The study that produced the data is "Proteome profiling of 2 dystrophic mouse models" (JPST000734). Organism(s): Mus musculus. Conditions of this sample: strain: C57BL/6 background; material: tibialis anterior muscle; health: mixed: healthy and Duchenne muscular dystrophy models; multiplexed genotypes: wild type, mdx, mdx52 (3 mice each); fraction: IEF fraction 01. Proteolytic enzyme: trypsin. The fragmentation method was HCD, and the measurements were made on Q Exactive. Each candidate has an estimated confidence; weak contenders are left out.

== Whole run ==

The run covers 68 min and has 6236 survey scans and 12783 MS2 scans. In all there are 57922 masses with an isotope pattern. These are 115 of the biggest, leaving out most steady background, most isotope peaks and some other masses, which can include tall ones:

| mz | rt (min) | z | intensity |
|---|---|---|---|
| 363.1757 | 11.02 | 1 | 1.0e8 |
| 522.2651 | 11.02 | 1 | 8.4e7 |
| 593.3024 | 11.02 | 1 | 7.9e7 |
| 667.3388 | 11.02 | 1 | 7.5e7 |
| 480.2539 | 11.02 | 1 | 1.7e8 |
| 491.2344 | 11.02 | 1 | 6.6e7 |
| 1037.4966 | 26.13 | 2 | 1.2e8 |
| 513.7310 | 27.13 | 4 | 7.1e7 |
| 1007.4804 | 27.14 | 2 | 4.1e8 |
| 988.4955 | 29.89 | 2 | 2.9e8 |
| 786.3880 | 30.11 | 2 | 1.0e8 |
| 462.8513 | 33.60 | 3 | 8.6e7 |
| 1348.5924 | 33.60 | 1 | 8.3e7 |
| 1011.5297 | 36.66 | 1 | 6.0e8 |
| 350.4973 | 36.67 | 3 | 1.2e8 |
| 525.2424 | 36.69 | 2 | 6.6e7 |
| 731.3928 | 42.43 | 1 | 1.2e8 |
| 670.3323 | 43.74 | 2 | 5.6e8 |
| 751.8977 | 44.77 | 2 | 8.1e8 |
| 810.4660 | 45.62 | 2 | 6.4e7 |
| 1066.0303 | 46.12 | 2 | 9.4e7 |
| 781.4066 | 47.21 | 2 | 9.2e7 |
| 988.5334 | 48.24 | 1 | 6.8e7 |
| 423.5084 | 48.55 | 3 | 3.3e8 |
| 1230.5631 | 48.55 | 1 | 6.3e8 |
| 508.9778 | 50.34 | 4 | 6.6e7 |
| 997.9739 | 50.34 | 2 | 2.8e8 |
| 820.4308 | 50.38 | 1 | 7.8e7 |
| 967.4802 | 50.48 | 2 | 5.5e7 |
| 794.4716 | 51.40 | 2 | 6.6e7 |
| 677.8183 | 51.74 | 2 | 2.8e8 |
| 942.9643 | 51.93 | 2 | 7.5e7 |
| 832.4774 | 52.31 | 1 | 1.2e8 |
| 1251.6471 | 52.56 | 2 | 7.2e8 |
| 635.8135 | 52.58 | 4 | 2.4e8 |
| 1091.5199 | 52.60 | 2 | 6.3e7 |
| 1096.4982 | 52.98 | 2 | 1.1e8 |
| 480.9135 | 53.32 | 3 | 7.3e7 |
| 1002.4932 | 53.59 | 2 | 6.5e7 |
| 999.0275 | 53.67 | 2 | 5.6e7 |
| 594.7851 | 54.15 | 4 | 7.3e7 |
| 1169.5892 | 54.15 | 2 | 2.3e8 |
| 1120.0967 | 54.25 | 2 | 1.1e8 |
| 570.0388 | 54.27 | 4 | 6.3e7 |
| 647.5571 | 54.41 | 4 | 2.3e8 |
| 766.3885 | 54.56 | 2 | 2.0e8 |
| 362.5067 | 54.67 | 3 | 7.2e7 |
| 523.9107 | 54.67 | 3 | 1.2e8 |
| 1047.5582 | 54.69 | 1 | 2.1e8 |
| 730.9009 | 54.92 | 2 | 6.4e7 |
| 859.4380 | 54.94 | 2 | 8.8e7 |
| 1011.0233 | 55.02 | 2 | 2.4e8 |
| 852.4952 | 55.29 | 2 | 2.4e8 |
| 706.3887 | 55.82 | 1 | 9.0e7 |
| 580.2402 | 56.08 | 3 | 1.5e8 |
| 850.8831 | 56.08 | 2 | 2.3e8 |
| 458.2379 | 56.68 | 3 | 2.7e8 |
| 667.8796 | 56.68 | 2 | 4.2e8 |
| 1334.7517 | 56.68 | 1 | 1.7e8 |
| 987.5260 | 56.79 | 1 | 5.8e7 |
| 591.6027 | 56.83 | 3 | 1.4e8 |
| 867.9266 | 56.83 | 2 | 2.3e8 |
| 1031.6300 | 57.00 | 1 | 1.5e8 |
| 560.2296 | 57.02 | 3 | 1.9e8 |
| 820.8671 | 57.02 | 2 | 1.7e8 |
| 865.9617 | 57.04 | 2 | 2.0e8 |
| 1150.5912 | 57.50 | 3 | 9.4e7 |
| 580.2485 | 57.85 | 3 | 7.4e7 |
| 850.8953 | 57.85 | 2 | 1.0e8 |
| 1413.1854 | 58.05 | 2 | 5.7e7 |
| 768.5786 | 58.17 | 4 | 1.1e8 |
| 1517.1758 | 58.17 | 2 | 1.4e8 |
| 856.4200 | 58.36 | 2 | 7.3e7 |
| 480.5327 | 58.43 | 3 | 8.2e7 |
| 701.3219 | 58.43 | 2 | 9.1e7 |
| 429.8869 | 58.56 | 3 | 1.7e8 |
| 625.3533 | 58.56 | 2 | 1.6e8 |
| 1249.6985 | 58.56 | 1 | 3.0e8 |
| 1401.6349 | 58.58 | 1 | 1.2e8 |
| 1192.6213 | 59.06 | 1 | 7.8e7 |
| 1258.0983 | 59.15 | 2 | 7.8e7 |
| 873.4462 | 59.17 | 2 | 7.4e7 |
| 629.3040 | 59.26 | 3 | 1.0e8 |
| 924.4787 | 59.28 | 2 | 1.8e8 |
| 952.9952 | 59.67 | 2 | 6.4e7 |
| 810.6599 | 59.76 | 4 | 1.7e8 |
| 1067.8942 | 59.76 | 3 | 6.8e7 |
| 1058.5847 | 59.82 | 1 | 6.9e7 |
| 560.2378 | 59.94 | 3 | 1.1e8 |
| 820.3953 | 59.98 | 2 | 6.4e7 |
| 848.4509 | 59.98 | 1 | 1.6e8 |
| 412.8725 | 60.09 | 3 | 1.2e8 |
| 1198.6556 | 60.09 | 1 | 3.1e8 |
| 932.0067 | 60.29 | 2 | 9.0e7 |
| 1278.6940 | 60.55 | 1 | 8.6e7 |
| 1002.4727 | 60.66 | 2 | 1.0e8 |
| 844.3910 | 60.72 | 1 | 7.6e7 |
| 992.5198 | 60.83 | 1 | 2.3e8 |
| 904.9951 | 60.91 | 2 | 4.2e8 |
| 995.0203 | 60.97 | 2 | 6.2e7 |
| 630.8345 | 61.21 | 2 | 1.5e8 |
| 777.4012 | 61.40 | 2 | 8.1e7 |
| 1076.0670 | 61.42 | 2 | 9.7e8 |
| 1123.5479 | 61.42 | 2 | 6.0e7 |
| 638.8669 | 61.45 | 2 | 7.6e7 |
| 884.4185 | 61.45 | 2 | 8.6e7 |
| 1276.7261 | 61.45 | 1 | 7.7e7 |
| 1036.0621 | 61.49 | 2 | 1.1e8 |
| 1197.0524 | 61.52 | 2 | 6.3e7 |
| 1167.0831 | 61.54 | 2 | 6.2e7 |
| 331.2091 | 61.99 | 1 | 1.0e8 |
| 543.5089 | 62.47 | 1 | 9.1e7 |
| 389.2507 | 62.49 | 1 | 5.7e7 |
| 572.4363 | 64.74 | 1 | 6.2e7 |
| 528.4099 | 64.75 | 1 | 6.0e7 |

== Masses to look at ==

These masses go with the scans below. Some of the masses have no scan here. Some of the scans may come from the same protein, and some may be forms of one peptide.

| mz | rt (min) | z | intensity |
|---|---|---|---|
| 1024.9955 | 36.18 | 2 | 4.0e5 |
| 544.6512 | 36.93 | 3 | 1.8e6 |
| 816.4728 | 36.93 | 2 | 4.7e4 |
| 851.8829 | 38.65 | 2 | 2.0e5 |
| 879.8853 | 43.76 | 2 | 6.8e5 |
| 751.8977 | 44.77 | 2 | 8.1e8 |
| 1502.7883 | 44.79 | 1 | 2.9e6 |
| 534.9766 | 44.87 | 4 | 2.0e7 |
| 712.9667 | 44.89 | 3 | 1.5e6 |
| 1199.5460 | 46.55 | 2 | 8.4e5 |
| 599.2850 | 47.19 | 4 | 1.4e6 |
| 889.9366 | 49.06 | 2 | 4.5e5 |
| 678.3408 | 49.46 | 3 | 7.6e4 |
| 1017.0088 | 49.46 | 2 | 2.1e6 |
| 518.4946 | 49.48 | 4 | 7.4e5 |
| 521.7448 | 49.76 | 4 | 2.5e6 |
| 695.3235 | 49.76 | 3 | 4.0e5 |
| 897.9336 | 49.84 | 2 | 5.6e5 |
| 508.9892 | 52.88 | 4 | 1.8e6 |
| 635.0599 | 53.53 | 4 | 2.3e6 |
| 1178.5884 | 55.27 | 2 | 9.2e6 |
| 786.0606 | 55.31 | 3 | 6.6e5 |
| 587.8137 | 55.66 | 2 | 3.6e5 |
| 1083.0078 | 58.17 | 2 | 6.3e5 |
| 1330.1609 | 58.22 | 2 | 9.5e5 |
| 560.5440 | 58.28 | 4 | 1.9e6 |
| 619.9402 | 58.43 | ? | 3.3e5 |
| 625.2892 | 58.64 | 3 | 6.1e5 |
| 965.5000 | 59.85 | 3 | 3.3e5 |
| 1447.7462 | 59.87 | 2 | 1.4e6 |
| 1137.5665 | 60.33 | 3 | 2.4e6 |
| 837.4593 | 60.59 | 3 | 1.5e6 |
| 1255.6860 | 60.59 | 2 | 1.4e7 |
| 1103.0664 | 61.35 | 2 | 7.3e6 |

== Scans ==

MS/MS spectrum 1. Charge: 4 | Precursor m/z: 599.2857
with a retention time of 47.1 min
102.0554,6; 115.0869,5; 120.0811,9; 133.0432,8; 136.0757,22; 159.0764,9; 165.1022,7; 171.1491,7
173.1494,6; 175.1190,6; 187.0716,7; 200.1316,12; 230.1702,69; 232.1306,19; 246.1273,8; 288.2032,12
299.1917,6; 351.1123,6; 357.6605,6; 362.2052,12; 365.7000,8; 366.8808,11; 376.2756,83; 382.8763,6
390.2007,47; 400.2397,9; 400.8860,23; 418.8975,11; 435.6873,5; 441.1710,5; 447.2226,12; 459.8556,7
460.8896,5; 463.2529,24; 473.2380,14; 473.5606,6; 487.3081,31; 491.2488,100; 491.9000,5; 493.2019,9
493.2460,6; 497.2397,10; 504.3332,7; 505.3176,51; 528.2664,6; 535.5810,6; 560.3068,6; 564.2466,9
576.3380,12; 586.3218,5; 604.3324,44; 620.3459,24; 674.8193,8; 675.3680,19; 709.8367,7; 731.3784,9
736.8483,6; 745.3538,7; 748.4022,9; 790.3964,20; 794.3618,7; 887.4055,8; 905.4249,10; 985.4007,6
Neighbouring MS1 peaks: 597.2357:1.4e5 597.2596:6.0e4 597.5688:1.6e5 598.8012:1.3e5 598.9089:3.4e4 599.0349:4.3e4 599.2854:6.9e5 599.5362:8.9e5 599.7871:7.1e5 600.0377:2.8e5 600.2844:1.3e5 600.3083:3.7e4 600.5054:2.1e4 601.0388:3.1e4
Annotated peaks: {"102.0554": "E immonium", "133.0432": "C(cam) immonium", "136.0757": "Y immonium", "159.0764": "int(AD-CO)", "187.0716": "int(AD)", "230.1702": "whole tag", "362.2052": "a1", "365.7000": "y4-H2O²⁺", "376.2756": "y1", "390.2007": "b1", "463.2529": "a2", "473.2380": "b2-H2O", "487.3081": "y2-H2O", "491.2488": "b2", "505.3176": "y2", "576.3380": "a3", "586.3218": "b3-H2O", "604.3324": "b3", "620.3459": "y3", "675.3680": "b4", "709.8367": "y10²⁺", "731.3784": "y4-NH3", "736.8483": "y11-NH3²⁺", "745.3538": "y11²⁺", "748.4022": "y4", "790.3964": "b5", "794.3618": "y12-NH3²⁺", "887.4055": "b6-H2O", "905.4249": "b6"}
Best match: (tmt)-C(cam)TLADDAAYEVAVQDEK(tmt) + a calcium ion in place of two protons (+37.947 Da) (site open), 90%

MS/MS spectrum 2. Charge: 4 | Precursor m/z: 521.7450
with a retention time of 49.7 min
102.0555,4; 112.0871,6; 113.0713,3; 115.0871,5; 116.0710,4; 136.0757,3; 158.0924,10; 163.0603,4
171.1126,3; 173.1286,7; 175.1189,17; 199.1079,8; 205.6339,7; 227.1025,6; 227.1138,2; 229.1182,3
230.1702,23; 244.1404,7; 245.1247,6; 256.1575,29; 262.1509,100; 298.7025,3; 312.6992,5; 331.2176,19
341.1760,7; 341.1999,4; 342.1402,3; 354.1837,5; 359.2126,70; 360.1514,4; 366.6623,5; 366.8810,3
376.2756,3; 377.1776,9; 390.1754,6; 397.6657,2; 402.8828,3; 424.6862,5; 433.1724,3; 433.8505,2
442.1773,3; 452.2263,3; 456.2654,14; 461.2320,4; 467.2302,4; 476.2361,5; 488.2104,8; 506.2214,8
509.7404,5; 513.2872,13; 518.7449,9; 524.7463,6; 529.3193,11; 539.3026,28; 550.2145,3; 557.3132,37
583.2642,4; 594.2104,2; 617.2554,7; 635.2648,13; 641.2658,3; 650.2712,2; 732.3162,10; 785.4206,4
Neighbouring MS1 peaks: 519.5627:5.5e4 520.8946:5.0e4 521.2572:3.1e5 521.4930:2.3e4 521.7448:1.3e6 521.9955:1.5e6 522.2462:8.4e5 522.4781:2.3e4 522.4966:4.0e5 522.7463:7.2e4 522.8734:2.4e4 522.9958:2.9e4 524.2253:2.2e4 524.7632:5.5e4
Annotated peaks: {"102.0555": "E immonium", "112.0871": "R-NH3 immonium", "158.0924": "y1-NH3", "171.1126": "int(PT-CO)", "175.1189": "y1", "199.1079": "int(PT)", "227.1025": "int(PE)", "229.1182": "int(LD)", "230.1702": "whole tag", "244.1404": "y2-H2O", "245.1247": "y2-NH3", "262.1509": "y2", "331.2176": "a1", "359.2126": "b1", "360.1514": "y3-NH3", "366.6623": "y6²⁺", "377.1776": "y3", "456.2654": "b2", "488.2104": "y4-H2O", "506.2214": "y4", "529.3193": "a3", "539.3026": "b3-H2O", "550.2145": "y9²⁺", "557.3132": "b3", "617.2554": "y5-H2O", "635.2648": "y5", "641.2658": "y11-H2O²⁺", "650.2712": "y11²⁺", "732.3162": "y6", "785.4206": "b5"}
Best match: (tmt)-EPTLDSISELPEEDSR and a calcium ion in place of two protons (+37.947 Da), position not fixed by the fragments, 90%

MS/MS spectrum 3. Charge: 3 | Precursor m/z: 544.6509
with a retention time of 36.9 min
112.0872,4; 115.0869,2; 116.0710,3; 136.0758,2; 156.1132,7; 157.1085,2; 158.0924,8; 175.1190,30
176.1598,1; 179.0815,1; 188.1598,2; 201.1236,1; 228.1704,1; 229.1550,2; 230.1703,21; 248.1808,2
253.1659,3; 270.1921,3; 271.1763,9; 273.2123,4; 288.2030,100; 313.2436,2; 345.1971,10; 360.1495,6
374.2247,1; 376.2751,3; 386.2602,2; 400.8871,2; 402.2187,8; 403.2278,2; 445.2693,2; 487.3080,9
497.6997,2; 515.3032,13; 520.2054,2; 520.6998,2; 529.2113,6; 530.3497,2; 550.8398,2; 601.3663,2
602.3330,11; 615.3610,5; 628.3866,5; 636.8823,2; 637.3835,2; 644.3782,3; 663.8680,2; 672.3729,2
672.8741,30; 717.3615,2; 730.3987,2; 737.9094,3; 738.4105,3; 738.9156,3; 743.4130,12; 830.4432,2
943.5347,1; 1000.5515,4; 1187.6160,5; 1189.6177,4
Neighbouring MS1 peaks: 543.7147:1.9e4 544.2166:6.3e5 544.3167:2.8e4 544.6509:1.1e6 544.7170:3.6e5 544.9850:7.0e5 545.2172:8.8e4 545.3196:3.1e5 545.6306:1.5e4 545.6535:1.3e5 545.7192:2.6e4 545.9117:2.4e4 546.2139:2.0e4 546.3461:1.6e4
Annotated peaks: {"112.0872": "R-NH3 immonium", "157.1085": "y1-H2O", "158.0924": "y1-NH3", "175.1190": "y1", "230.1703": "whole tag", "270.1921": "y2-H2O", "271.1763": "y2-NH3", "288.2030": "y2", "345.1971": "b1", "374.2247": "a2", "402.2187": "b2", "403.2278": "y3", "445.2693": "y5²⁺", "487.3080": "a3", "515.3032": "b3", "550.8398": "b6²⁺", "602.3330": "int(DK(tmt)E)", "615.3610": "b7²⁺", "628.3866": "b4", "644.3782": "y9²⁺", "663.8680": "b8-H2O²⁺", "672.8741": "b8²⁺", "717.3615": "int(DK(tmt)ED)", "743.4130": "b5"}
Best match: (tmt)-DGIIDK(tmt)EDLR, 99%

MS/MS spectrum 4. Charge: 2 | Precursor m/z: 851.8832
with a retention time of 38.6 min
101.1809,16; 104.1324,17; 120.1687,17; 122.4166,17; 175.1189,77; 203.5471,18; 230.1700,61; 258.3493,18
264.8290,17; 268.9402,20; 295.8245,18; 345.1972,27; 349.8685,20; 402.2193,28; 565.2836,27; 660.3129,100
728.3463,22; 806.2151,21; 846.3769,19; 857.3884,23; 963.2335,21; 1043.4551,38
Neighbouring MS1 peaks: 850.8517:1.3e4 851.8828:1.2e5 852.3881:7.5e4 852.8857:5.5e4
Annotated peaks: {"175.1189": "y1", "230.1700": "whole tag", "345.1972": "b1", "402.2193": "b2", "565.2836": "b3", "660.3129": "y5", "728.3463": "b4", "846.3769": "y7", "857.3884": "b5", "1043.4551": "b7"}
Best match: (tmt)-DGYYEADLC(cam)PDR, 99%

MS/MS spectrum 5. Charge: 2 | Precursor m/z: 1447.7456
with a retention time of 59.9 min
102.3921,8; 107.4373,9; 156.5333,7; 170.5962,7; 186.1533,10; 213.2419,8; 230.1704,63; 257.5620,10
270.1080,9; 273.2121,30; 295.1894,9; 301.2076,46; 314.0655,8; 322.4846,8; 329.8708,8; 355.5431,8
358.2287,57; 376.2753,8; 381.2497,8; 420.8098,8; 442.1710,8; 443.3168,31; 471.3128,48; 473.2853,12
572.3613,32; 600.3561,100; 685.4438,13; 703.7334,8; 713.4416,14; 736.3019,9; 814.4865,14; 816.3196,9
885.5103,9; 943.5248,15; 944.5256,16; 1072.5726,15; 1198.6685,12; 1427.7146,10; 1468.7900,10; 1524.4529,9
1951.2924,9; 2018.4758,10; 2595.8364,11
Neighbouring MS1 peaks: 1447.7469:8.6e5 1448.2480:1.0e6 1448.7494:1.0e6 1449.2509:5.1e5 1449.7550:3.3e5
Annotated peaks: {"230.1704": "whole tag", "270.1080": "int(PGD)", "273.2121": "a1", "301.2076": "b1", "358.2287": "b2", "443.3168": "a3", "471.3128": "b3", "473.2853": "y5", "572.3613": "a4", "600.3561": "b4", "685.4438": "a5", "713.4416": "b5", "814.4865": "b6", "885.5103": "y9", "943.5248": "b7", "944.5256": "b7+i", "1072.5726": "b8", "1198.6685": "y12", "1427.7146": "b11"}
Best match: (tmt)-AGLEITEEPEEPGDLEALLGEAAVGR, 90%

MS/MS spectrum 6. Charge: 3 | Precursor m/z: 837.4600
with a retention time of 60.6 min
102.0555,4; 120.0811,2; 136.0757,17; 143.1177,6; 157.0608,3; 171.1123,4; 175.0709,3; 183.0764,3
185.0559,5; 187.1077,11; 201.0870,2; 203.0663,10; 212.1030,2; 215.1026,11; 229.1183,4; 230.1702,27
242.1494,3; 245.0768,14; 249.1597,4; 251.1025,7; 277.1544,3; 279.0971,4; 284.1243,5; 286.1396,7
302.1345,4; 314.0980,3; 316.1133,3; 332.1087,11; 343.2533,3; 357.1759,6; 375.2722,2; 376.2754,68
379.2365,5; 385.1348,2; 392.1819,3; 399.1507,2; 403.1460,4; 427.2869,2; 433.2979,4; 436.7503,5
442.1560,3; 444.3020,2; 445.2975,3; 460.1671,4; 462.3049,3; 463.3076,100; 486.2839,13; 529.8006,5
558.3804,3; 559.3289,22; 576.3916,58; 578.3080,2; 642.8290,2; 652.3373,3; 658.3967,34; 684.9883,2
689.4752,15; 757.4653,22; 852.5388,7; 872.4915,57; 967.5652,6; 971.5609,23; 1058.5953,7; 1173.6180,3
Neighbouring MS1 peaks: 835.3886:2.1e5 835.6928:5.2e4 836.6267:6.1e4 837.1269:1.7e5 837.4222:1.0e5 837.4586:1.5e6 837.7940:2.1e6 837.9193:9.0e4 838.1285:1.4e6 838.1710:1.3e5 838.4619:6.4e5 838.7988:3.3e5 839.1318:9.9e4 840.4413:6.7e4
Annotated peaks: {"102.0555": "E immonium", "136.0757": "Y immonium", "143.1177": "int(GL-CO)", "171.1123": "int(GL)", "175.0709": "int(SD-CO)", "183.0764": "int(EA-H2O)", "185.0559": "int(SD-H2O)", "187.1077": "int(VS)", "201.0870": "int(EA)", "203.0663": "int(SD)", "215.1026": "int(DV)", "229.1183": "int(LD)", "230.1702": "whole tag", "242.1494": "int(AGL)", "245.0768": "int(DE)", "249.1597": "int(YL-CO)", "251.1025": "int(DY-CO)", "277.1544": "int(YL)", "279.0971": "int(DY)", "284.1243": "int(DVS-H2O)", "286.1396": "int(GLD)", "302.1345": "int(DVS)", "314.0980": "int(SDE-H2O)", "316.1133": "int(DEA)", "332.1087": "int(SDE)", "343.2533": "b1", "357.1759": "int(AGLD)", "376.2754": "y1", "392.1819": "int(LDY)", "403.1460": "int(SDEA)", "444.3020": "b2", "445.2975": "y2-H2O", "463.3076": "y2", "558.3804": "y3-H2O", "559.3289": "b3", "576.3916": "y3", "658.3967": "b4", "689.4752": "y4", "757.4653": "b5", "852.5388": "y5", "872.4915": "b6", "967.5652": "y6", "971.5609": "b7", "1058.5953": "b8", "1173.6180": "b9"}
Best match: (tmt)-LTDVVDVSDEAGLDYLLSK(tmt), 99%

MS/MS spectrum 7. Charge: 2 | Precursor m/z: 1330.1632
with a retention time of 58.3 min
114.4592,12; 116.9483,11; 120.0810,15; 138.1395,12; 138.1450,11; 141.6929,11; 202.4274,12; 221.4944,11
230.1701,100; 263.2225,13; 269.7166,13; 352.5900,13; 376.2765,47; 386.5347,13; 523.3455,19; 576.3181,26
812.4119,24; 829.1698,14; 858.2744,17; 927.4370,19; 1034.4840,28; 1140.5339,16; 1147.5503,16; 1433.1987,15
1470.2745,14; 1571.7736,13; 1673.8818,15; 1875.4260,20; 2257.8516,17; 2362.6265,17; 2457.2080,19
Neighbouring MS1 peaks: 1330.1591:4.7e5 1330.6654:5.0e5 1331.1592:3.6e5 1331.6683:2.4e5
Annotated peaks: {"120.0810": "F immonium", "230.1701": "whole tag", "376.2765": "y1", "523.3455": "y2", "576.3181": "b4", "812.4119": "y4", "927.4370": "y5", "1034.4840": "b8", "1147.5503": "b9"}
Best match: (tmt)-TSGTVEDDLIIFPDDC(cam)EFK(tmt), 90%

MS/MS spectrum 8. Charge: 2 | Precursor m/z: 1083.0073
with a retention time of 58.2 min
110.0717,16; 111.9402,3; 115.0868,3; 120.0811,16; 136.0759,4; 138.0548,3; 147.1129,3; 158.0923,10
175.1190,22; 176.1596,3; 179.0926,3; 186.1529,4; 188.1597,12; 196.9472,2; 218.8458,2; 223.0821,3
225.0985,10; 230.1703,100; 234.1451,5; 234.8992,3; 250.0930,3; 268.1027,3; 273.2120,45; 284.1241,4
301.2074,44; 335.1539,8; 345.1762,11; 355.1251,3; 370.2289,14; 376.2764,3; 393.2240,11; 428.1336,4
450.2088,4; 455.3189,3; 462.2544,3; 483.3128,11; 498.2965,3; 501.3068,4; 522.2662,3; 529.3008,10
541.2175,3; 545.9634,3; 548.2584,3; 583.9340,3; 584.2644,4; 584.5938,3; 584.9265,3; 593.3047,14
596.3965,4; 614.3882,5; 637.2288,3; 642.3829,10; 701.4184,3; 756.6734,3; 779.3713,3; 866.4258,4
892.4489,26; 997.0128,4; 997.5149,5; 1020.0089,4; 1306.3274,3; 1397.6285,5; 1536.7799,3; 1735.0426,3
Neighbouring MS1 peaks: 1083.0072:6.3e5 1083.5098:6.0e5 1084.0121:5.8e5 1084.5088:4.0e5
Annotated peaks: {"120.0811": "F immonium", "136.0759": "Y immonium", "158.0923": "y1-NH3", "175.1190": "y1", "230.1703": "whole tag", "273.2120": "a1", "301.2074": "b1", "393.2240": "y3", "522.2662": "y4", "593.3047": "y5", "779.3713": "y7"}
Best match: (tmt)-AC(cam)LISM(ox)GYNMGEAEFAR, 70% or (tmt)-AC(cam)LISMGYNM(ox)GEAEFAR, 15%

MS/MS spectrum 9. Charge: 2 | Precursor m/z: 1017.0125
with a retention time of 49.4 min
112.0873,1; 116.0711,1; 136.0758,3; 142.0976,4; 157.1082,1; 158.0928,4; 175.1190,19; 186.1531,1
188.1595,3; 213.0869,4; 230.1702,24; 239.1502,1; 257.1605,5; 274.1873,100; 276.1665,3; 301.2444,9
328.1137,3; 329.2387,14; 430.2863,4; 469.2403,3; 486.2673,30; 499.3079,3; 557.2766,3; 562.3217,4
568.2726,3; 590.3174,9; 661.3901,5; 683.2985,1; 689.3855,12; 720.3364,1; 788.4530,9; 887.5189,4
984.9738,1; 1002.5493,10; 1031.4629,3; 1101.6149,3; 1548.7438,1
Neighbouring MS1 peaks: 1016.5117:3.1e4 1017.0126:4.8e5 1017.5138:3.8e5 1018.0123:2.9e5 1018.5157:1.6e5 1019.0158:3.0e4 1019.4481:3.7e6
Annotated peaks: {"112.0873": "R-NH3 immonium", "157.1082": "y1-H2O", "158.0928": "y1-NH3", "175.1190": "y1", "213.0869": "int(DP)", "230.1702": "whole tag", "257.1605": "y2-NH3", "274.1873": "y2", "301.2444": "a1", "328.1137": "int(DDP)", "329.2387": "b1", "430.2863": "b2", "469.2403": "y4-NH3", "486.2673": "y4", "562.3217": "a3", "590.3174": "b3", "661.3901": "a4", "689.3855": "b4", "788.4530": "b5", "887.5189": "b6", "1002.5493": "b7", "1031.4629": "y9", "1101.6149": "b8"}
Best match: (tmt)-VTC(cam)VVVDVSEDDPDVR, 90%

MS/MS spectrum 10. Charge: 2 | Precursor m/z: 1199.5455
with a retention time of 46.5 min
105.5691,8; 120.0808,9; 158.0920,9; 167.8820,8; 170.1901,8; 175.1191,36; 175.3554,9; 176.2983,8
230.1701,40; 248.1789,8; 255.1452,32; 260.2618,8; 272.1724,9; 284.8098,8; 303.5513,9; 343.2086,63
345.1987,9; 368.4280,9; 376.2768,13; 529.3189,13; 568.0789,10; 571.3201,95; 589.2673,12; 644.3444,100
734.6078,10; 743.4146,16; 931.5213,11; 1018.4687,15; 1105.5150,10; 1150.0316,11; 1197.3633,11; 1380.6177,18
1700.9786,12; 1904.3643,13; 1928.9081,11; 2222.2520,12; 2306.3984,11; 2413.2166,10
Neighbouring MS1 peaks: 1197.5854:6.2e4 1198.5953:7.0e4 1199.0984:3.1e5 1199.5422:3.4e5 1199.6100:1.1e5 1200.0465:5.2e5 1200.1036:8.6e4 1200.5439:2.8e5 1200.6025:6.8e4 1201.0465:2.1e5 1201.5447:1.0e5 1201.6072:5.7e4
Annotated peaks: {"120.0808": "F immonium", "158.0920": "y1-NH3", "175.1191": "y1", "230.1701": "whole tag", "255.1452": "y2-NH3", "272.1724": "y2", "343.2086": "y3", "529.3189": "b2", "571.3201": "y5", "644.3444": "b3", "743.4146": "b4", "1018.4687": "b6", "1105.5150": "b7", "1380.6177": "y12"}
Best match: (tmt)-AK(succ)DVC(cam)DSC(cam)SFNVDVEAPR, 90%

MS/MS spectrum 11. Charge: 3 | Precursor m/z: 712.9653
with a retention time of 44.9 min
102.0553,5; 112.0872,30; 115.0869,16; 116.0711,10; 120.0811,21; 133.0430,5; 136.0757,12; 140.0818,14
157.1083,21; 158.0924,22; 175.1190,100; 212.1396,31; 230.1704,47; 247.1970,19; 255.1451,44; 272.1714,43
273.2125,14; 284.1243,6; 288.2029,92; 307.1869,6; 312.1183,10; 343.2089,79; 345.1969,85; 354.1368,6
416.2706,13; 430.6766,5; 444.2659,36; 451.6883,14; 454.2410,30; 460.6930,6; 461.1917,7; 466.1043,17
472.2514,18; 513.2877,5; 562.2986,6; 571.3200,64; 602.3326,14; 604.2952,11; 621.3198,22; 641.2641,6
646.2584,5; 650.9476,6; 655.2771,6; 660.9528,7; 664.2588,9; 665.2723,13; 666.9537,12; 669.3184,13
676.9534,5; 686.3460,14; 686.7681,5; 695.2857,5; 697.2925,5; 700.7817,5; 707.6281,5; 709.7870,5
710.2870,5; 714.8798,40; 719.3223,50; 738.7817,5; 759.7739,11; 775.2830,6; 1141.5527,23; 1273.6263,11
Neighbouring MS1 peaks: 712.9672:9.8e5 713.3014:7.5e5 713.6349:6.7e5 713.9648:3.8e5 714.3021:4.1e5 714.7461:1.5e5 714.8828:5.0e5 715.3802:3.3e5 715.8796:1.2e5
Relative to scan 10, this peptide measures about 261.20 Da lighter. The peaks in common include scan 10's y1, y2, y3 and y5.
Annotated peaks: {"102.0553": "E immonium", "112.0872": "R-NH3 immonium", "120.0811": "F immonium", "133.0430": "C(cam) immonium", "157.1083": "y1-H2O", "158.0924": "y1-NH3", "175.1190": "y1", "230.1704": "whole tag", "255.1451": "y2-NH3", "272.1714": "y2", "343.2089": "y3", "345.1969": "b1", "354.1368": "y6-NH3²⁺", "416.2706": "a2", "444.2659": "b2", "454.2410": "y4-H2O", "460.6930": "y8-NH3²⁺", "472.2514": "y4", "571.3200": "y5", "604.2952": "b3", "700.7817": "y12-H2O²⁺", "709.7870": "y12²⁺", "710.2870": "y12²⁺+i", "719.3223": "b4"}
Best match: (tmt)-DVC(cam)DSC(cam)SFNVDVEAPR with a calcium ion in place of two protons (+37.947 Da) (unlocalised), 90%

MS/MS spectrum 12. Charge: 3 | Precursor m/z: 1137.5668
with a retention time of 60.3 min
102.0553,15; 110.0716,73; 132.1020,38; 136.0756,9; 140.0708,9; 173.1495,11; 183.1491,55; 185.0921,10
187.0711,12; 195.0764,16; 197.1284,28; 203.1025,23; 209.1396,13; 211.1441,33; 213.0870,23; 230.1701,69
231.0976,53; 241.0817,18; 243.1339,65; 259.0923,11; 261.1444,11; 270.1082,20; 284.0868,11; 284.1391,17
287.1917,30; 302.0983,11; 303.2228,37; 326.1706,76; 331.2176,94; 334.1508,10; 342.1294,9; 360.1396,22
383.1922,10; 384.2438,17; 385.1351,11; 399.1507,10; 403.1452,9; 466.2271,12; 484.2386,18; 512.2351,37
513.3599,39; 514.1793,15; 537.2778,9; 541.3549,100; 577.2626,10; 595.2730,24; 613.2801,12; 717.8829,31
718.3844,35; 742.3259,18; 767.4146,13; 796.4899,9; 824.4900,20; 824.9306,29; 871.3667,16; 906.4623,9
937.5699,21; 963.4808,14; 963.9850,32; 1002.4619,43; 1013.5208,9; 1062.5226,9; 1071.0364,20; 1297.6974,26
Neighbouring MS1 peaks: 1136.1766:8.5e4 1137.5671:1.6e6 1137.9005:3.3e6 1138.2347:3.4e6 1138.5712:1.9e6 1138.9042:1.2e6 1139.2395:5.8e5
Annotated peaks: {"102.0553": "E immonium", "110.0716": "H immonium", "132.1020": "y1", "136.0756": "Y immonium", "183.1491": "int(PI-CO)", "187.0711": "int(GE)", "203.1025": "int(ET-CO)", "211.1441": "int(PI)", "213.0870": "int(ET-H2O)", "230.1701": "whole tag", "231.0976": "int(ET)", "241.0817": "int(EE-H2O)", "243.1339": "y2-H2O", "259.0923": "int(EE)", "261.1444": "y2", "284.0868": "int(DGE-H2O)", "284.1391": "int(PW)", "302.0983": "int(DGE)", "303.2228": "a1", "326.1706": "int(PLD)", "331.2176": "b1", "342.1294": "int(ETE-H2O)", "360.1396": "int(ETE)", "383.1922": "int(PLDG)", "403.1452": "int(DGET)", "512.2351": "int(PLDGE)", "513.3599": "a3", "541.3549": "b3", "613.2801": "int(PLDGET)", "717.8829": "b11²⁺", "718.3844": "b11²⁺+i", "767.4146": "b12²⁺", "796.4899": "a5", "824.4900": "b5", "824.9306": "b13²⁺", "906.4623": "b14²⁺", "937.5699": "b6", "963.4808": "b15²⁺", "1002.4619": "y9", "1297.6974": "b10"}
Best match: (tmt)-TPIPWLSSGEHVDYNVDVGIPLDGETEEL, 90%

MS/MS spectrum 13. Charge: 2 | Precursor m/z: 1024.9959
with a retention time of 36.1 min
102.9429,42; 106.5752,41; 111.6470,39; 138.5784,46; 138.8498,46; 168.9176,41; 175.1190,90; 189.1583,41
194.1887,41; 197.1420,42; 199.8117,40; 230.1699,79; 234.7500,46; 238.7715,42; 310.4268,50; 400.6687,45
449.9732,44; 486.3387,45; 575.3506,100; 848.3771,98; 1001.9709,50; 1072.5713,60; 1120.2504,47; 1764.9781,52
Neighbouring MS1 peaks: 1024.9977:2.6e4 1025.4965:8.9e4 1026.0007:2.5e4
Annotated peaks: {"175.1190": "y1", "230.1699": "whole tag", "575.3506": "y5", "848.3771": "b6", "1072.5713": "y10"}
Best match: (tmt)-SETEGDESPTPDSSLIR, 90%

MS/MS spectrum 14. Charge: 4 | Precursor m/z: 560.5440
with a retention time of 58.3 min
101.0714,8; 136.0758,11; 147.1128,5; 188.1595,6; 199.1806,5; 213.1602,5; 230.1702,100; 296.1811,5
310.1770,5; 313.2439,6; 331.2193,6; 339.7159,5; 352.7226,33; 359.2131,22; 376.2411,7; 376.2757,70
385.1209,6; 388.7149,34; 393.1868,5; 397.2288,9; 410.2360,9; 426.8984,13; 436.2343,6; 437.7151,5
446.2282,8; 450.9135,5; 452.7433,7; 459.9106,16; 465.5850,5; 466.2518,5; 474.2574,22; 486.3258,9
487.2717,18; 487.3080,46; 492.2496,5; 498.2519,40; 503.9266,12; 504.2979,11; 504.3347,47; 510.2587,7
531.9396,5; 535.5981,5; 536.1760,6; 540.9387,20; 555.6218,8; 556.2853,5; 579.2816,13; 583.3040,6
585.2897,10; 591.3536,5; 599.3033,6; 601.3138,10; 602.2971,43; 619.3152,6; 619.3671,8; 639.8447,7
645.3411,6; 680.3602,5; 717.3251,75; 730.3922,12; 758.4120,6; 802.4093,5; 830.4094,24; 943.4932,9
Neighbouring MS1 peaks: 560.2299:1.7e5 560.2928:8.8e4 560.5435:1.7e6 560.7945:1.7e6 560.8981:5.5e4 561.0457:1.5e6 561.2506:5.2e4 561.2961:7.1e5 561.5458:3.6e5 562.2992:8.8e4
Annotated peaks: {"101.0714": "Q immonium", "213.1602": "int(LV)", "230.1702": "whole tag", "331.2193": "a1", "359.2131": "b1", "376.2757": "y1", "486.3258": "y2-H2O", "487.2717": "b2", "487.3080": "y2-NH3", "504.3347": "y2", "556.2853": "precursor-NH3⁴⁺", "599.3033": "y8²⁺", "602.2971": "b3", "619.3671": "y3", "717.3251": "b4", "730.3922": "y4-NH3", "802.4093": "a5", "830.4094": "b5", "943.4932": "b6"}
Best match: (tmt)-EQDDLLVLLADQDQK(tmt), carrying a calcium ion in place of two protons (+37.947 Da) at an undetermined site, 90%

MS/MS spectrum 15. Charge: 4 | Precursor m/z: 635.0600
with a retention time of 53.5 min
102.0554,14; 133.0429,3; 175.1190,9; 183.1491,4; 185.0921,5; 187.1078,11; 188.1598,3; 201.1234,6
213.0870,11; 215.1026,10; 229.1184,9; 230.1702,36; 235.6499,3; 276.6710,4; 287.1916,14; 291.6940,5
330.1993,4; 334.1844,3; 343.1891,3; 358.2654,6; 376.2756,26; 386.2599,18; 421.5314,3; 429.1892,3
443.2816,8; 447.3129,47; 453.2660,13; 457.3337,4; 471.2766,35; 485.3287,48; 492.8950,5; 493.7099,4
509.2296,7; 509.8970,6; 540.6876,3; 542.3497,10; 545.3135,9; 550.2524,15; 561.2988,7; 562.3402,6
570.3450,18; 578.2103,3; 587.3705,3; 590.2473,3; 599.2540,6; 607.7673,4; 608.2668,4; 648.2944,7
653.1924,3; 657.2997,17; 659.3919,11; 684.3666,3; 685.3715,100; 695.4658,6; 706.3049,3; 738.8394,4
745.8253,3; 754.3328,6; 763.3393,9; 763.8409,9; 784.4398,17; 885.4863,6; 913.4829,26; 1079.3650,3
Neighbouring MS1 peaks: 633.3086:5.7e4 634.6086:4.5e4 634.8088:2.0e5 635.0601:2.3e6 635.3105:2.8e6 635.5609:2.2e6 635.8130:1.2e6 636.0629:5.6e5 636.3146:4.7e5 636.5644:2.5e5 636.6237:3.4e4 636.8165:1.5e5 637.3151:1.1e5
Annotated peaks: {"102.0554": "E immonium", "133.0429": "C(cam) immonium", "185.0921": "int(PS)", "187.1078": "int(SV)", "201.1234": "int(VE-CO)", "213.0870": "int(PD)", "215.1026": "int(VD)", "229.1184": "int(VE)", "230.1702": "whole tag", "287.1916": "b1", "330.1993": "y4²⁺", "358.2654": "y1-H2O", "376.2756": "y1", "443.2816": "a3", "447.3129": "y2", "453.2660": "b3-H2O", "471.2766": "b3", "493.7099": "y6²⁺", "542.3497": "a4", "545.3135": "y3-NH3", "550.2524": "y7²⁺", "562.3402": "y3", "570.3450": "b4", "599.2540": "y8-NH3²⁺", "607.7673": "y8²⁺", "608.2668": "y8²⁺+i", "648.2944": "y9-H2O²⁺", "657.2997": "y9²⁺", "659.3919": "y4", "685.3715": "b5", "706.3049": "y10-NH3²⁺", "754.3328": "y11-H2O²⁺", "763.3393": "y11²⁺", "763.8409": "y11²⁺+i", "784.4398": "b6", "885.4863": "a7", "913.4829": "b7"}
Best match: (tmt)-GPSVDVEVPDVDLEC(cam)PDAK(tmt) with a calcium ion in place of two protons (+37.947 Da) (unlocalised), 90%

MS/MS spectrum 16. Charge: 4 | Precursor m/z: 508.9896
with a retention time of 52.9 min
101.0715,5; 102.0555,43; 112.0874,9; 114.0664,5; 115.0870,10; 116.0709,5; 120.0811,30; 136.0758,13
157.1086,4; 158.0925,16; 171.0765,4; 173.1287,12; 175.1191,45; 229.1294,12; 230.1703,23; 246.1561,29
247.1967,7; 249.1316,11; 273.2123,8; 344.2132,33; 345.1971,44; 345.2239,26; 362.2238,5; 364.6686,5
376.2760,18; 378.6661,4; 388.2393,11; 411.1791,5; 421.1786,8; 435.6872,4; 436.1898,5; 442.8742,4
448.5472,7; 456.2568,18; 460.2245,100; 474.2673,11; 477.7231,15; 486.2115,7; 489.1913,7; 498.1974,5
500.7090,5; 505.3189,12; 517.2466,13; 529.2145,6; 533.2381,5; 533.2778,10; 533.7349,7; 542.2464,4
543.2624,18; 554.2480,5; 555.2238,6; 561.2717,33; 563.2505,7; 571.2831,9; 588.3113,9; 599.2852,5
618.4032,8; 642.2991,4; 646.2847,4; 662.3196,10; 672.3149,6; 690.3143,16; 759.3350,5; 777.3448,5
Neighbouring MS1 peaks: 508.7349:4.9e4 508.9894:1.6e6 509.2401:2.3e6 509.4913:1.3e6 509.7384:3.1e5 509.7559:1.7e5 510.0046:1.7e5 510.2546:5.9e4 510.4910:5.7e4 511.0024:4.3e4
Annotated peaks: {"101.0715": "Q immonium", "102.0555": "E immonium", "112.0874": "R-NH3 immonium", "120.0811": "F immonium", "157.1086": "y1-H2O", "158.0925": "y1-NH3", "175.1191": "y1", "229.1294": "y2-NH3", "230.1703": "whole tag", "246.1561": "y2", "345.1971": "b1", "345.2239": "y3", "456.2568": "y4-H2O", "460.2245": "b2", "474.2673": "y4", "533.2778": "a3", "543.2624": "b3-H2O", "561.2717": "b3", "563.2505": "y9-H2O²⁺", "571.2831": "y5-NH3", "588.3113": "y5", "662.3196": "a4", "672.3149": "y11²⁺", "690.3143": "b4", "759.3350": "b5-H2O", "777.3448": "b5"}
Best match: (tmt)-DDTESLEIFQNEVAR, carrying a calcium ion in place of two protons (+37.947 Da) at an undetermined site, 90%

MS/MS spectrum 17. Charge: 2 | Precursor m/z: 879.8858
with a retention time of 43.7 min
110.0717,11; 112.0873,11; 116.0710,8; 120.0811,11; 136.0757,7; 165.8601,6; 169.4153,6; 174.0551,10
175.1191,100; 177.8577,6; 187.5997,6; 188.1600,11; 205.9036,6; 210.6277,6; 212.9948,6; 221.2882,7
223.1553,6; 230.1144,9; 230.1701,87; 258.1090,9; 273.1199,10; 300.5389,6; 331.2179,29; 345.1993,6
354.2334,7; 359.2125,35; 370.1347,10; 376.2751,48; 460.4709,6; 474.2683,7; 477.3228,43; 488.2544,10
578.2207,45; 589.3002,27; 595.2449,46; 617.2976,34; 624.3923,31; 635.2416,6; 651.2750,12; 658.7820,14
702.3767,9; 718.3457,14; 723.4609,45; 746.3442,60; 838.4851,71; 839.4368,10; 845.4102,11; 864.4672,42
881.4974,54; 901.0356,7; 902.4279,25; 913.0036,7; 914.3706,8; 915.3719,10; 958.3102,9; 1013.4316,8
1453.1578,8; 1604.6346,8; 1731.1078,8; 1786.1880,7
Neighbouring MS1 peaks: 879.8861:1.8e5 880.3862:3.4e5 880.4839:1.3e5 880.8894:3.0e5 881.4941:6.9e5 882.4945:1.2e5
Annotated peaks: {"112.0873": "R-NH3 immonium", "120.0811": "F immonium", "175.1191": "y1", "230.1701": "whole tag", "273.1199": "y2-NH3", "331.2179": "a1", "359.2125": "b1", "488.2544": "b2", "578.2207": "y4-NH3", "589.3002": "a3", "595.2449": "y4", "617.2976": "b3", "718.3457": "a4", "746.3442": "b4", "845.4102": "b5", "902.4279": "b6", "914.3706": "y7", "1013.4316": "y8"}
Best match: (tmt)-EEEEVGFDW(diox)SDR, 85%

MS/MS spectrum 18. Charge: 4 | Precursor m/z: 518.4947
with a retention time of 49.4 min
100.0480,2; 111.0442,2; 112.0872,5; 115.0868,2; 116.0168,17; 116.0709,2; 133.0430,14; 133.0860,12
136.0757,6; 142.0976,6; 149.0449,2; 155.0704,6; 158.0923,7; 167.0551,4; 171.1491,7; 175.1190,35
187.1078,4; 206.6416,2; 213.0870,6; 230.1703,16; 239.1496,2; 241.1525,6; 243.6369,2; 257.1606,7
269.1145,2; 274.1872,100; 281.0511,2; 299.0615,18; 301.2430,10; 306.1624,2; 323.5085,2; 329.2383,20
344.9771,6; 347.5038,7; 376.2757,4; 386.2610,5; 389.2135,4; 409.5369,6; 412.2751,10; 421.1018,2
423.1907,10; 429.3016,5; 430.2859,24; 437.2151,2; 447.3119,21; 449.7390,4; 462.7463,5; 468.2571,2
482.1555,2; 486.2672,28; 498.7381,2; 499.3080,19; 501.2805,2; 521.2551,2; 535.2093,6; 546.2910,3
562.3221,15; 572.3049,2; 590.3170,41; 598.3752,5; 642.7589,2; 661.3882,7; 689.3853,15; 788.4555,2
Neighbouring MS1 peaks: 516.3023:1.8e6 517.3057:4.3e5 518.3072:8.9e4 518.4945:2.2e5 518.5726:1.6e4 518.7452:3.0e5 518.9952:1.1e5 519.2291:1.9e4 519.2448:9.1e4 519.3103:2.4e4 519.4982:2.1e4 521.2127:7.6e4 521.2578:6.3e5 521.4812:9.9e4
Against scan 9, the neutral mass is about 37.94 Da heavier. Shared peaks include scan 9's b1, b2, b3, b4, b5, y1, y2 and y4.
Annotated peaks: {"112.0872": "R-NH3 immonium", "133.0430": "C(cam) immonium", "158.0923": "y1-NH3", "175.1190": "y1", "187.1078": "int(VS)", "213.0870": "int(PD)", "230.1703": "whole tag", "243.6369": "y4²⁺", "257.1606": "y2-NH3", "274.1872": "y2", "301.2430": "a1", "329.2383": "b1", "389.2135": "y3", "412.2751": "b2-H2O", "430.2859": "b2", "468.2571": "y4-H2O", "486.2672": "y4", "535.2093": "y9²⁺", "562.3221": "a3", "572.3049": "b3-H2O", "590.3170": "b3", "661.3882": "a4", "689.3853": "b4", "788.4555": "b5"}
Best match: (tmt)-VTC(cam)VVVDVSEDDPDVR, carrying a calcium ion in place of two protons (+37.947 Da) at an undetermined site, 90%

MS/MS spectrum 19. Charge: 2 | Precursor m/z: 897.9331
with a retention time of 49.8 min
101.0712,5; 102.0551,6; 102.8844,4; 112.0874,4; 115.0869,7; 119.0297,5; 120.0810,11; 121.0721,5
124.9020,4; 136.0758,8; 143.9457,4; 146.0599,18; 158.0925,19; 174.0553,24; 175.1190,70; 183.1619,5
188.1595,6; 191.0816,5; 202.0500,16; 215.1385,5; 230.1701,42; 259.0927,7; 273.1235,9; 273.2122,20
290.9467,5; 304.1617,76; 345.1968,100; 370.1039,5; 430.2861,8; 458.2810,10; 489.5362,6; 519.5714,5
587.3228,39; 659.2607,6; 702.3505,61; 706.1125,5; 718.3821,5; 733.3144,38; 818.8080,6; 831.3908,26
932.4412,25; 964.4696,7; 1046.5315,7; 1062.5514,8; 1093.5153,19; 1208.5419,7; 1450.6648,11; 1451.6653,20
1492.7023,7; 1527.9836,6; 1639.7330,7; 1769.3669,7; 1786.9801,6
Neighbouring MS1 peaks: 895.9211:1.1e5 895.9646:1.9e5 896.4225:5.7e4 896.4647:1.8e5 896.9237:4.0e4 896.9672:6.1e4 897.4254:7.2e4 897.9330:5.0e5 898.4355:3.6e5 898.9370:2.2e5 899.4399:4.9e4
Annotated peaks: {"102.0551": "E immonium", "112.0874": "R-NH3 immonium", "158.0925": "y1-NH3", "175.1190": "y1", "215.1385": "int(TL)", "230.1701": "whole tag", "259.0927": "int(EE)", "304.1617": "y2", "345.1968": "b1", "430.2861": "a2", "458.2810": "b2", "587.3228": "b3", "702.3505": "b4", "733.3144": "y5-NH3", "831.3908": "b5", "932.4412": "b6", "964.4696": "y7", "1093.5153": "y8", "1208.5419": "y9", "1450.6648": "y11"}
Best match: (tmt)-DLEDETLW(diox)VEER, 85%

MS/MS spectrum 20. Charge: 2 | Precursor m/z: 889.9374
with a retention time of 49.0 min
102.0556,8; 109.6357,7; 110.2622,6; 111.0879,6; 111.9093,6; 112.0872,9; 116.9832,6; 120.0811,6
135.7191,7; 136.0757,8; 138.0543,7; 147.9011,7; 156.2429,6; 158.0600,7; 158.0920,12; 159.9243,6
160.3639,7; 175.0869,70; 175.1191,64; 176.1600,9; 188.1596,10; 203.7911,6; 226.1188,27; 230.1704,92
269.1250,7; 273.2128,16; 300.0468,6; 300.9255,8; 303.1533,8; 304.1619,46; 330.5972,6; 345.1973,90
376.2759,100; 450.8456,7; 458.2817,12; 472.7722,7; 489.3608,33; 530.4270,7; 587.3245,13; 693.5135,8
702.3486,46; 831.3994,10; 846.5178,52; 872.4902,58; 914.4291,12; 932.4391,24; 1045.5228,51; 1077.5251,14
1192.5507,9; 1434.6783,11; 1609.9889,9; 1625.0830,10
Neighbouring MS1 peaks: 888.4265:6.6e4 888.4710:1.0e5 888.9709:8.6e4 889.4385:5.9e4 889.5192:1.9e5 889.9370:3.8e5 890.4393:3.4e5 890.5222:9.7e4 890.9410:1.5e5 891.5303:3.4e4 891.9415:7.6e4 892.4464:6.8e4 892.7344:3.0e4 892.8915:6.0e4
Relative to scan 19, this peptide measures about 15.99 Da lighter. Recurring here: that scan's b1, b2, b3, b4, b5, b6, y1 and y2. Shifted by that mass: scan 19's y8 to 1077.5251, y9 to 1192.5507, y11 to 1434.6783.
Annotated peaks: {"102.0556": "E immonium", "112.0872": "R-NH3 immonium", "158.0920": "y1-NH3", "175.1191": "y1", "230.1704": "whole tag", "304.1619": "y2", "345.1973": "b1", "458.2817": "b2", "587.3245": "b3", "702.3486": "b4", "831.3994": "b5", "914.4291": "b6-H2O", "932.4391": "b6", "1045.5228": "b7", "1077.5251": "y8", "1192.5507": "y9", "1434.6783": "y11"}
Best match: (tmt)-DLEDETLW(ox)VEER, 70%

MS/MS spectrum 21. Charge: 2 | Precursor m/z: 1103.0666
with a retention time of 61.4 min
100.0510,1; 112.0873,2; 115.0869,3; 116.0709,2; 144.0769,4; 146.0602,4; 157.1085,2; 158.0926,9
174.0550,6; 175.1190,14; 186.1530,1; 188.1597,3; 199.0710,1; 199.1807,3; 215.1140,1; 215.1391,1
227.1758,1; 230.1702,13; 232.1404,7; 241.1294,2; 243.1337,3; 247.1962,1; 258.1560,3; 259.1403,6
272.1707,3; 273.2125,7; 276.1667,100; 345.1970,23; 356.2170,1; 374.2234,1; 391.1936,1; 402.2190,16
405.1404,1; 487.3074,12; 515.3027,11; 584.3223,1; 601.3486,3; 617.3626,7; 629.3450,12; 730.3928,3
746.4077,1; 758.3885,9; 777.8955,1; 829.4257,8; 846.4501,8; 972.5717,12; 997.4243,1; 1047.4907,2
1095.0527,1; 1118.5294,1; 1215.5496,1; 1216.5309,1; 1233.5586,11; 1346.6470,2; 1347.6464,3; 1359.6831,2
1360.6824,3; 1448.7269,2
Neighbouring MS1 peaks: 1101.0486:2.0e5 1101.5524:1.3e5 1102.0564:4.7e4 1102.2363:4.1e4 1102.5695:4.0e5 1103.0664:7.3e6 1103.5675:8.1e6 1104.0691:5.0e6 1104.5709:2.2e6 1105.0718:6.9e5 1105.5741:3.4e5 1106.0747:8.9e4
Annotated peaks: {"112.0873": "R-NH3 immonium", "157.1085": "y1-H2O", "158.0926": "y1-NH3", "175.1190": "y1", "199.1807": "int(LL-CO)", "215.1391": "int(LE-CO)", "227.1758": "int(LL)", "230.1702": "whole tag", "243.1337": "int(LE)", "258.1560": "y2-H2O", "259.1403": "y2-NH3", "276.1667": "y2", "345.1970": "b1", "356.2170": "int(LLE)", "374.2234": "a2", "391.1936": "y3", "402.2190": "b2", "405.1404": "int(W(diox)AD)", "487.3074": "a3", "515.3027": "b3", "601.3486": "a4", "617.3626": "y5", "629.3450": "b4", "730.3928": "a5", "746.4077": "y6", "758.3885": "b5", "829.4257": "b6", "972.5717": "y8", "1047.4907": "b7", "1118.5294": "b8", "1215.5496": "b9-H2O", "1216.5309": "b9-NH3", "1233.5586": "b9", "1346.6470": "b10", "1359.6831": "y11-NH3"}
Best match: (tmt)-DGLNEAW(diox)ADLLELIDTR, 90%

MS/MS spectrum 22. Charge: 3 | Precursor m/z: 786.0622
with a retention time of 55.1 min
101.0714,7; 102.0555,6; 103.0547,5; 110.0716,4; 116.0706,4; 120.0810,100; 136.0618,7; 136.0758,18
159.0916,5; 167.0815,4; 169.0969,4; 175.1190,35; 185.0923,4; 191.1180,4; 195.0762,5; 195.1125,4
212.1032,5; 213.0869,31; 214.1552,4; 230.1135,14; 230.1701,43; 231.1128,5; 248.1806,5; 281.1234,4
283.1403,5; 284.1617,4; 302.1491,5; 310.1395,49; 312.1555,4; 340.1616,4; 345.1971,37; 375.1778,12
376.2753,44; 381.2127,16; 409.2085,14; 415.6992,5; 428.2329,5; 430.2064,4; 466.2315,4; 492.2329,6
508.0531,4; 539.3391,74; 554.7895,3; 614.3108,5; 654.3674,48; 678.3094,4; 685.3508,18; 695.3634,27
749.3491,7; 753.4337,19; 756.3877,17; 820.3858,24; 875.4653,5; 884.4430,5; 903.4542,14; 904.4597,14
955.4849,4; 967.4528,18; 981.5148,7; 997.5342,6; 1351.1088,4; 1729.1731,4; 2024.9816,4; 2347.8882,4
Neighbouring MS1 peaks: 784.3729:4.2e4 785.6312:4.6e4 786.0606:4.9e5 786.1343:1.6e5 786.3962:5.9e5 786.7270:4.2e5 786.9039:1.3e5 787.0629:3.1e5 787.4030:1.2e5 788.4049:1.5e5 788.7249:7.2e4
Annotated peaks: {"120.0810": "F immonium", "136.0758": "Y immonium", "159.0916": "W immonium", "185.0923": "int(PD-CO)", "195.1125": "int(PP)", "213.0869": "int(PD)", "230.1701": "whole tag", "310.1395": "int(PPD)", "312.1555": "int(PDV)", "345.1971": "b1", "376.2753": "y1", "409.2085": "int(PPDV)", "428.2329": "b2-CH4SO", "466.2315": "int(PPDVG)", "492.2329": "b2", "539.3391": "y2", "614.3108": "b3-CH4SO", "654.3674": "y3", "678.3094": "b3", "685.3508": "b4-CH4SO", "695.3634": "y11²⁺", "749.3491": "b4", "753.4337": "y4", "756.3877": "b5-CH4SO", "820.3858": "b5", "903.4542": "b6-CH4SO", "904.4597": "b6-CH4SO+i", "967.4528": "b6", "981.5148": "y7"}
Best match: (tmt)-N(deam)M(ox)WAAFPPDVGGNVDYK(tmt), 98%

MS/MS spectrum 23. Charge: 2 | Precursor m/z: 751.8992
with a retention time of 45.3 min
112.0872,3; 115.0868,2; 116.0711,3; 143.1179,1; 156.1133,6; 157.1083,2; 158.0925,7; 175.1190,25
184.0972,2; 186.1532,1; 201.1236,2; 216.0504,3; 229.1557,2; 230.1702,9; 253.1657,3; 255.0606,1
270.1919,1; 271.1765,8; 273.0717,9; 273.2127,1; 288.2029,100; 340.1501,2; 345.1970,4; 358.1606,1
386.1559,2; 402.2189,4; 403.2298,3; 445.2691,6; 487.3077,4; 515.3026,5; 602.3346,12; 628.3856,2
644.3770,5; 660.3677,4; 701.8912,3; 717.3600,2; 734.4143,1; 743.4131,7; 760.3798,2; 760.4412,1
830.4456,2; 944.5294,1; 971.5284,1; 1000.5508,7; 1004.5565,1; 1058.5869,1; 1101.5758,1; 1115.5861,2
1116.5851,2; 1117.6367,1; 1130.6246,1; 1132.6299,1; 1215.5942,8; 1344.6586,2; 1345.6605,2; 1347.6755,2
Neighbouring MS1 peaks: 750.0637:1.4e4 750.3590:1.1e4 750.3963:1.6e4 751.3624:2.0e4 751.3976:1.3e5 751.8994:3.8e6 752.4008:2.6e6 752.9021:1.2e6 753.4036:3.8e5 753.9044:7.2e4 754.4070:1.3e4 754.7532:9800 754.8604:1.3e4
Compared with scan 3, the neutral mass is about 129.15 Da lighter. Recurring here: that scan's b1, b2, b3, b4, b5, y1, y2 and y3.
Annotated peaks: {"112.0872": "R-NH3 immonium", "157.1083": "y1-H2O", "158.0925": "y1-NH3", "175.1190": "y1", "230.1702": "whole tag", "270.1919": "y2-H2O", "271.1765": "y2-NH3", "288.2029": "y2", "340.1501": "int(K(succ)E-H2O)", "345.1970": "b1", "358.1606": "int(K(succ)E)", "402.2189": "b2", "403.2298": "y3", "487.3077": "a3", "515.3026": "b3", "628.3856": "b4", "743.4131": "b5", "760.3798": "y5", "971.5284": "b6", "1101.5758": "y8", "1215.5942": "b8"}
Best match: (tmt)-DGIIDK(succ)EDLR, 90%

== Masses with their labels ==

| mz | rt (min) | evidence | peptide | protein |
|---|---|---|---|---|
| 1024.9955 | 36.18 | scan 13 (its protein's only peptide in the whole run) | (tmt)-SETEGDESPTPDSSLIR | Mylk4 (rests on one peptide) |
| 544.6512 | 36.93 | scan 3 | (tmt)-DGIIDK(tmt)EDLR | Myl11 |
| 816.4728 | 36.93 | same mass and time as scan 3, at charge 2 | (tmt)-DGIIDK(tmt)EDLR | Myl11 |
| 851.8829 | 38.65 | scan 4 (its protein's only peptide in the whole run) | (tmt)-DGYYEADLC(cam)PDR | Rela (rests on one peptide) |
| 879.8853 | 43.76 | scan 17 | (tmt)-EEEEVGFDW(diox)SDR | Plec |
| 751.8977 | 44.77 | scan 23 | (tmt)-DGIIDK(succ)EDLR | Myl11 |
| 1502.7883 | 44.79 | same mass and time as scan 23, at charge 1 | (tmt)-DGIIDK(succ)EDLR | Myl11 |
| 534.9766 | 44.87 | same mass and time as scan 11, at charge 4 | (tmt)-DVC(cam)DSC(cam)SFNVDVEAPR + a calcium ion in place of two protons (+37.947 Da) (site open) | Mybpc2 |
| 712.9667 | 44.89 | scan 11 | (tmt)-DVC(cam)DSC(cam)SFNVDVEAPR with a calcium ion in place of two protons (+37.947 Da) (unlocalised) | Mybpc2 |
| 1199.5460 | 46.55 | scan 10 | (tmt)-AK(succ)DVC(cam)DSC(cam)SFNVDVEAPR | Mybpc2 |
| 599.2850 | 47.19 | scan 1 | (tmt)-C(cam)TLADDAAYEVAVQDEK(tmt) + a calcium ion in place of two protons (+37.947 Da) (site open) | Mybpc2 |
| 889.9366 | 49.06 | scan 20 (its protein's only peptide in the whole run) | (tmt)-DLEDETLW(ox)VEER (uncertain) | Sptb, if the peptide is right (rests on one peptide) |
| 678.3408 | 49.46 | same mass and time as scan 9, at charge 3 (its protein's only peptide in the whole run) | (tmt)-VTC(cam)VVVDVSEDDPDVR | MAb 110 heavy chain (A0A0F7QZE4) (rests on one peptide) |
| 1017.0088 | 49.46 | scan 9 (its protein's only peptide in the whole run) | (tmt)-VTC(cam)VVVDVSEDDPDVR | MAb 110 heavy chain (A0A0F7QZE4) (rests on one peptide) |
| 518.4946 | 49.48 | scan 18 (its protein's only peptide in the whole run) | (tmt)-VTC(cam)VVVDVSEDDPDVR + a calcium ion in place of two protons (+37.947 Da) (site open) | MAb 110 heavy chain (A0A0F7QZE4) (rests on one peptide) |
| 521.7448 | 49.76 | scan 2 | (tmt)-EPTLDSISELPEEDSR + a calcium ion in place of two protons (+37.947 Da) (site open) | Obscn |
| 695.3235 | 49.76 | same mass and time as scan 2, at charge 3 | (tmt)-EPTLDSISELPEEDSR with a calcium ion in place of two protons (+37.947 Da) (unlocalised) | Obscn |
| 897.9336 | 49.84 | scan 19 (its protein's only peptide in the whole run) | (tmt)-DLEDETLW(diox)VEER | Sptb (rests on one peptide) |
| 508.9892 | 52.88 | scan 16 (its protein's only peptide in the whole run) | (tmt)-DDTESLEIFQNEVAR + a calcium ion in place of two protons (+37.947 Da) (site open) | Erp44 (rests on one peptide) |
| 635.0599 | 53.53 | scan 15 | (tmt)-GPSVDVEVPDVDLEC(cam)PDAK(tmt) with a calcium ion in place of two protons (+37.947 Da); the site is not settled | Ahnak |
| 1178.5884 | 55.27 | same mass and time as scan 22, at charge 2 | (tmt)-N(deam)M(ox)WAAFPPDVGGNVDYK(tmt) | Myl11 |
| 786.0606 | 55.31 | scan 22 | (tmt)-N(deam)M(ox)WAAFPPDVGGNVDYK(tmt) | Myl11 |
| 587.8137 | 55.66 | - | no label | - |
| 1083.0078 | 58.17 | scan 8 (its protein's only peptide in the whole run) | (tmt)-AC(cam)LISM(ox)GYNMGEAEFAR (site uncertain) | Actn1 (rests on one peptide) |
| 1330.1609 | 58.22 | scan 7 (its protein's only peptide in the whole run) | (tmt)-TSGTVEDDLIIFPDDC(cam)EFK(tmt) | Adrm1 (rests on one peptide) |
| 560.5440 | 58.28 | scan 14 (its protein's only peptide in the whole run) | (tmt)-EQDDLLVLLADQDQK(tmt) + a calcium ion in place of two protons (+37.947 Da) (site open) | Uso1 (rests on one peptide) |
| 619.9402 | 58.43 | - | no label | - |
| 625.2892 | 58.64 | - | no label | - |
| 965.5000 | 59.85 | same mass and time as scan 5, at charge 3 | (tmt)-AGLEITEEPEEPGDLEALLGEAAVGR | Obscn |
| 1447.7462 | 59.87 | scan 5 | (tmt)-AGLEITEEPEEPGDLEALLGEAAVGR | Obscn |
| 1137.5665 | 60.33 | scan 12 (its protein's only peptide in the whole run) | (tmt)-TPIPWLSSGEHVDYNVDVGIPLDGETEEL | Myoz1 (rests on one peptide) |
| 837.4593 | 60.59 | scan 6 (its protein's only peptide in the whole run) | (tmt)-LTDVVDVSDEAGLDYLLSK(tmt) | Synm (rests on one peptide) |
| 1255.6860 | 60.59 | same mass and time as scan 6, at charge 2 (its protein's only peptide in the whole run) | (tmt)-LTDVVDVSDEAGLDYLLSK(tmt) | Synm (rests on one peptide) |
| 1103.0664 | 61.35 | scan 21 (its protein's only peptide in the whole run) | (tmt)-DGLNEAW(diox)ADLLELIDTR | Sptbn1 (rests on one peptide) |

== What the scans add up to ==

- Scans 1, 10 and 11: 3 peptides of Myosin-binding protein C, fast-type (Mybpc2, Q5XKE0). These scans cover residues 136-153 and 313-329 of its 1136 residues.
- Scans 2 and 5: 2 peptides of Obscurin (Obscn, A2AAJ9). These scans cover residues 5701-5716 and 8284-8309 of its 8886 residues.
- Scans 3, 22 and 23: 2 peptides of Myosin regulatory light chain 11 (Myl11, P97457). These scans cover residues 42-51 and 138-154 of its 169 residues.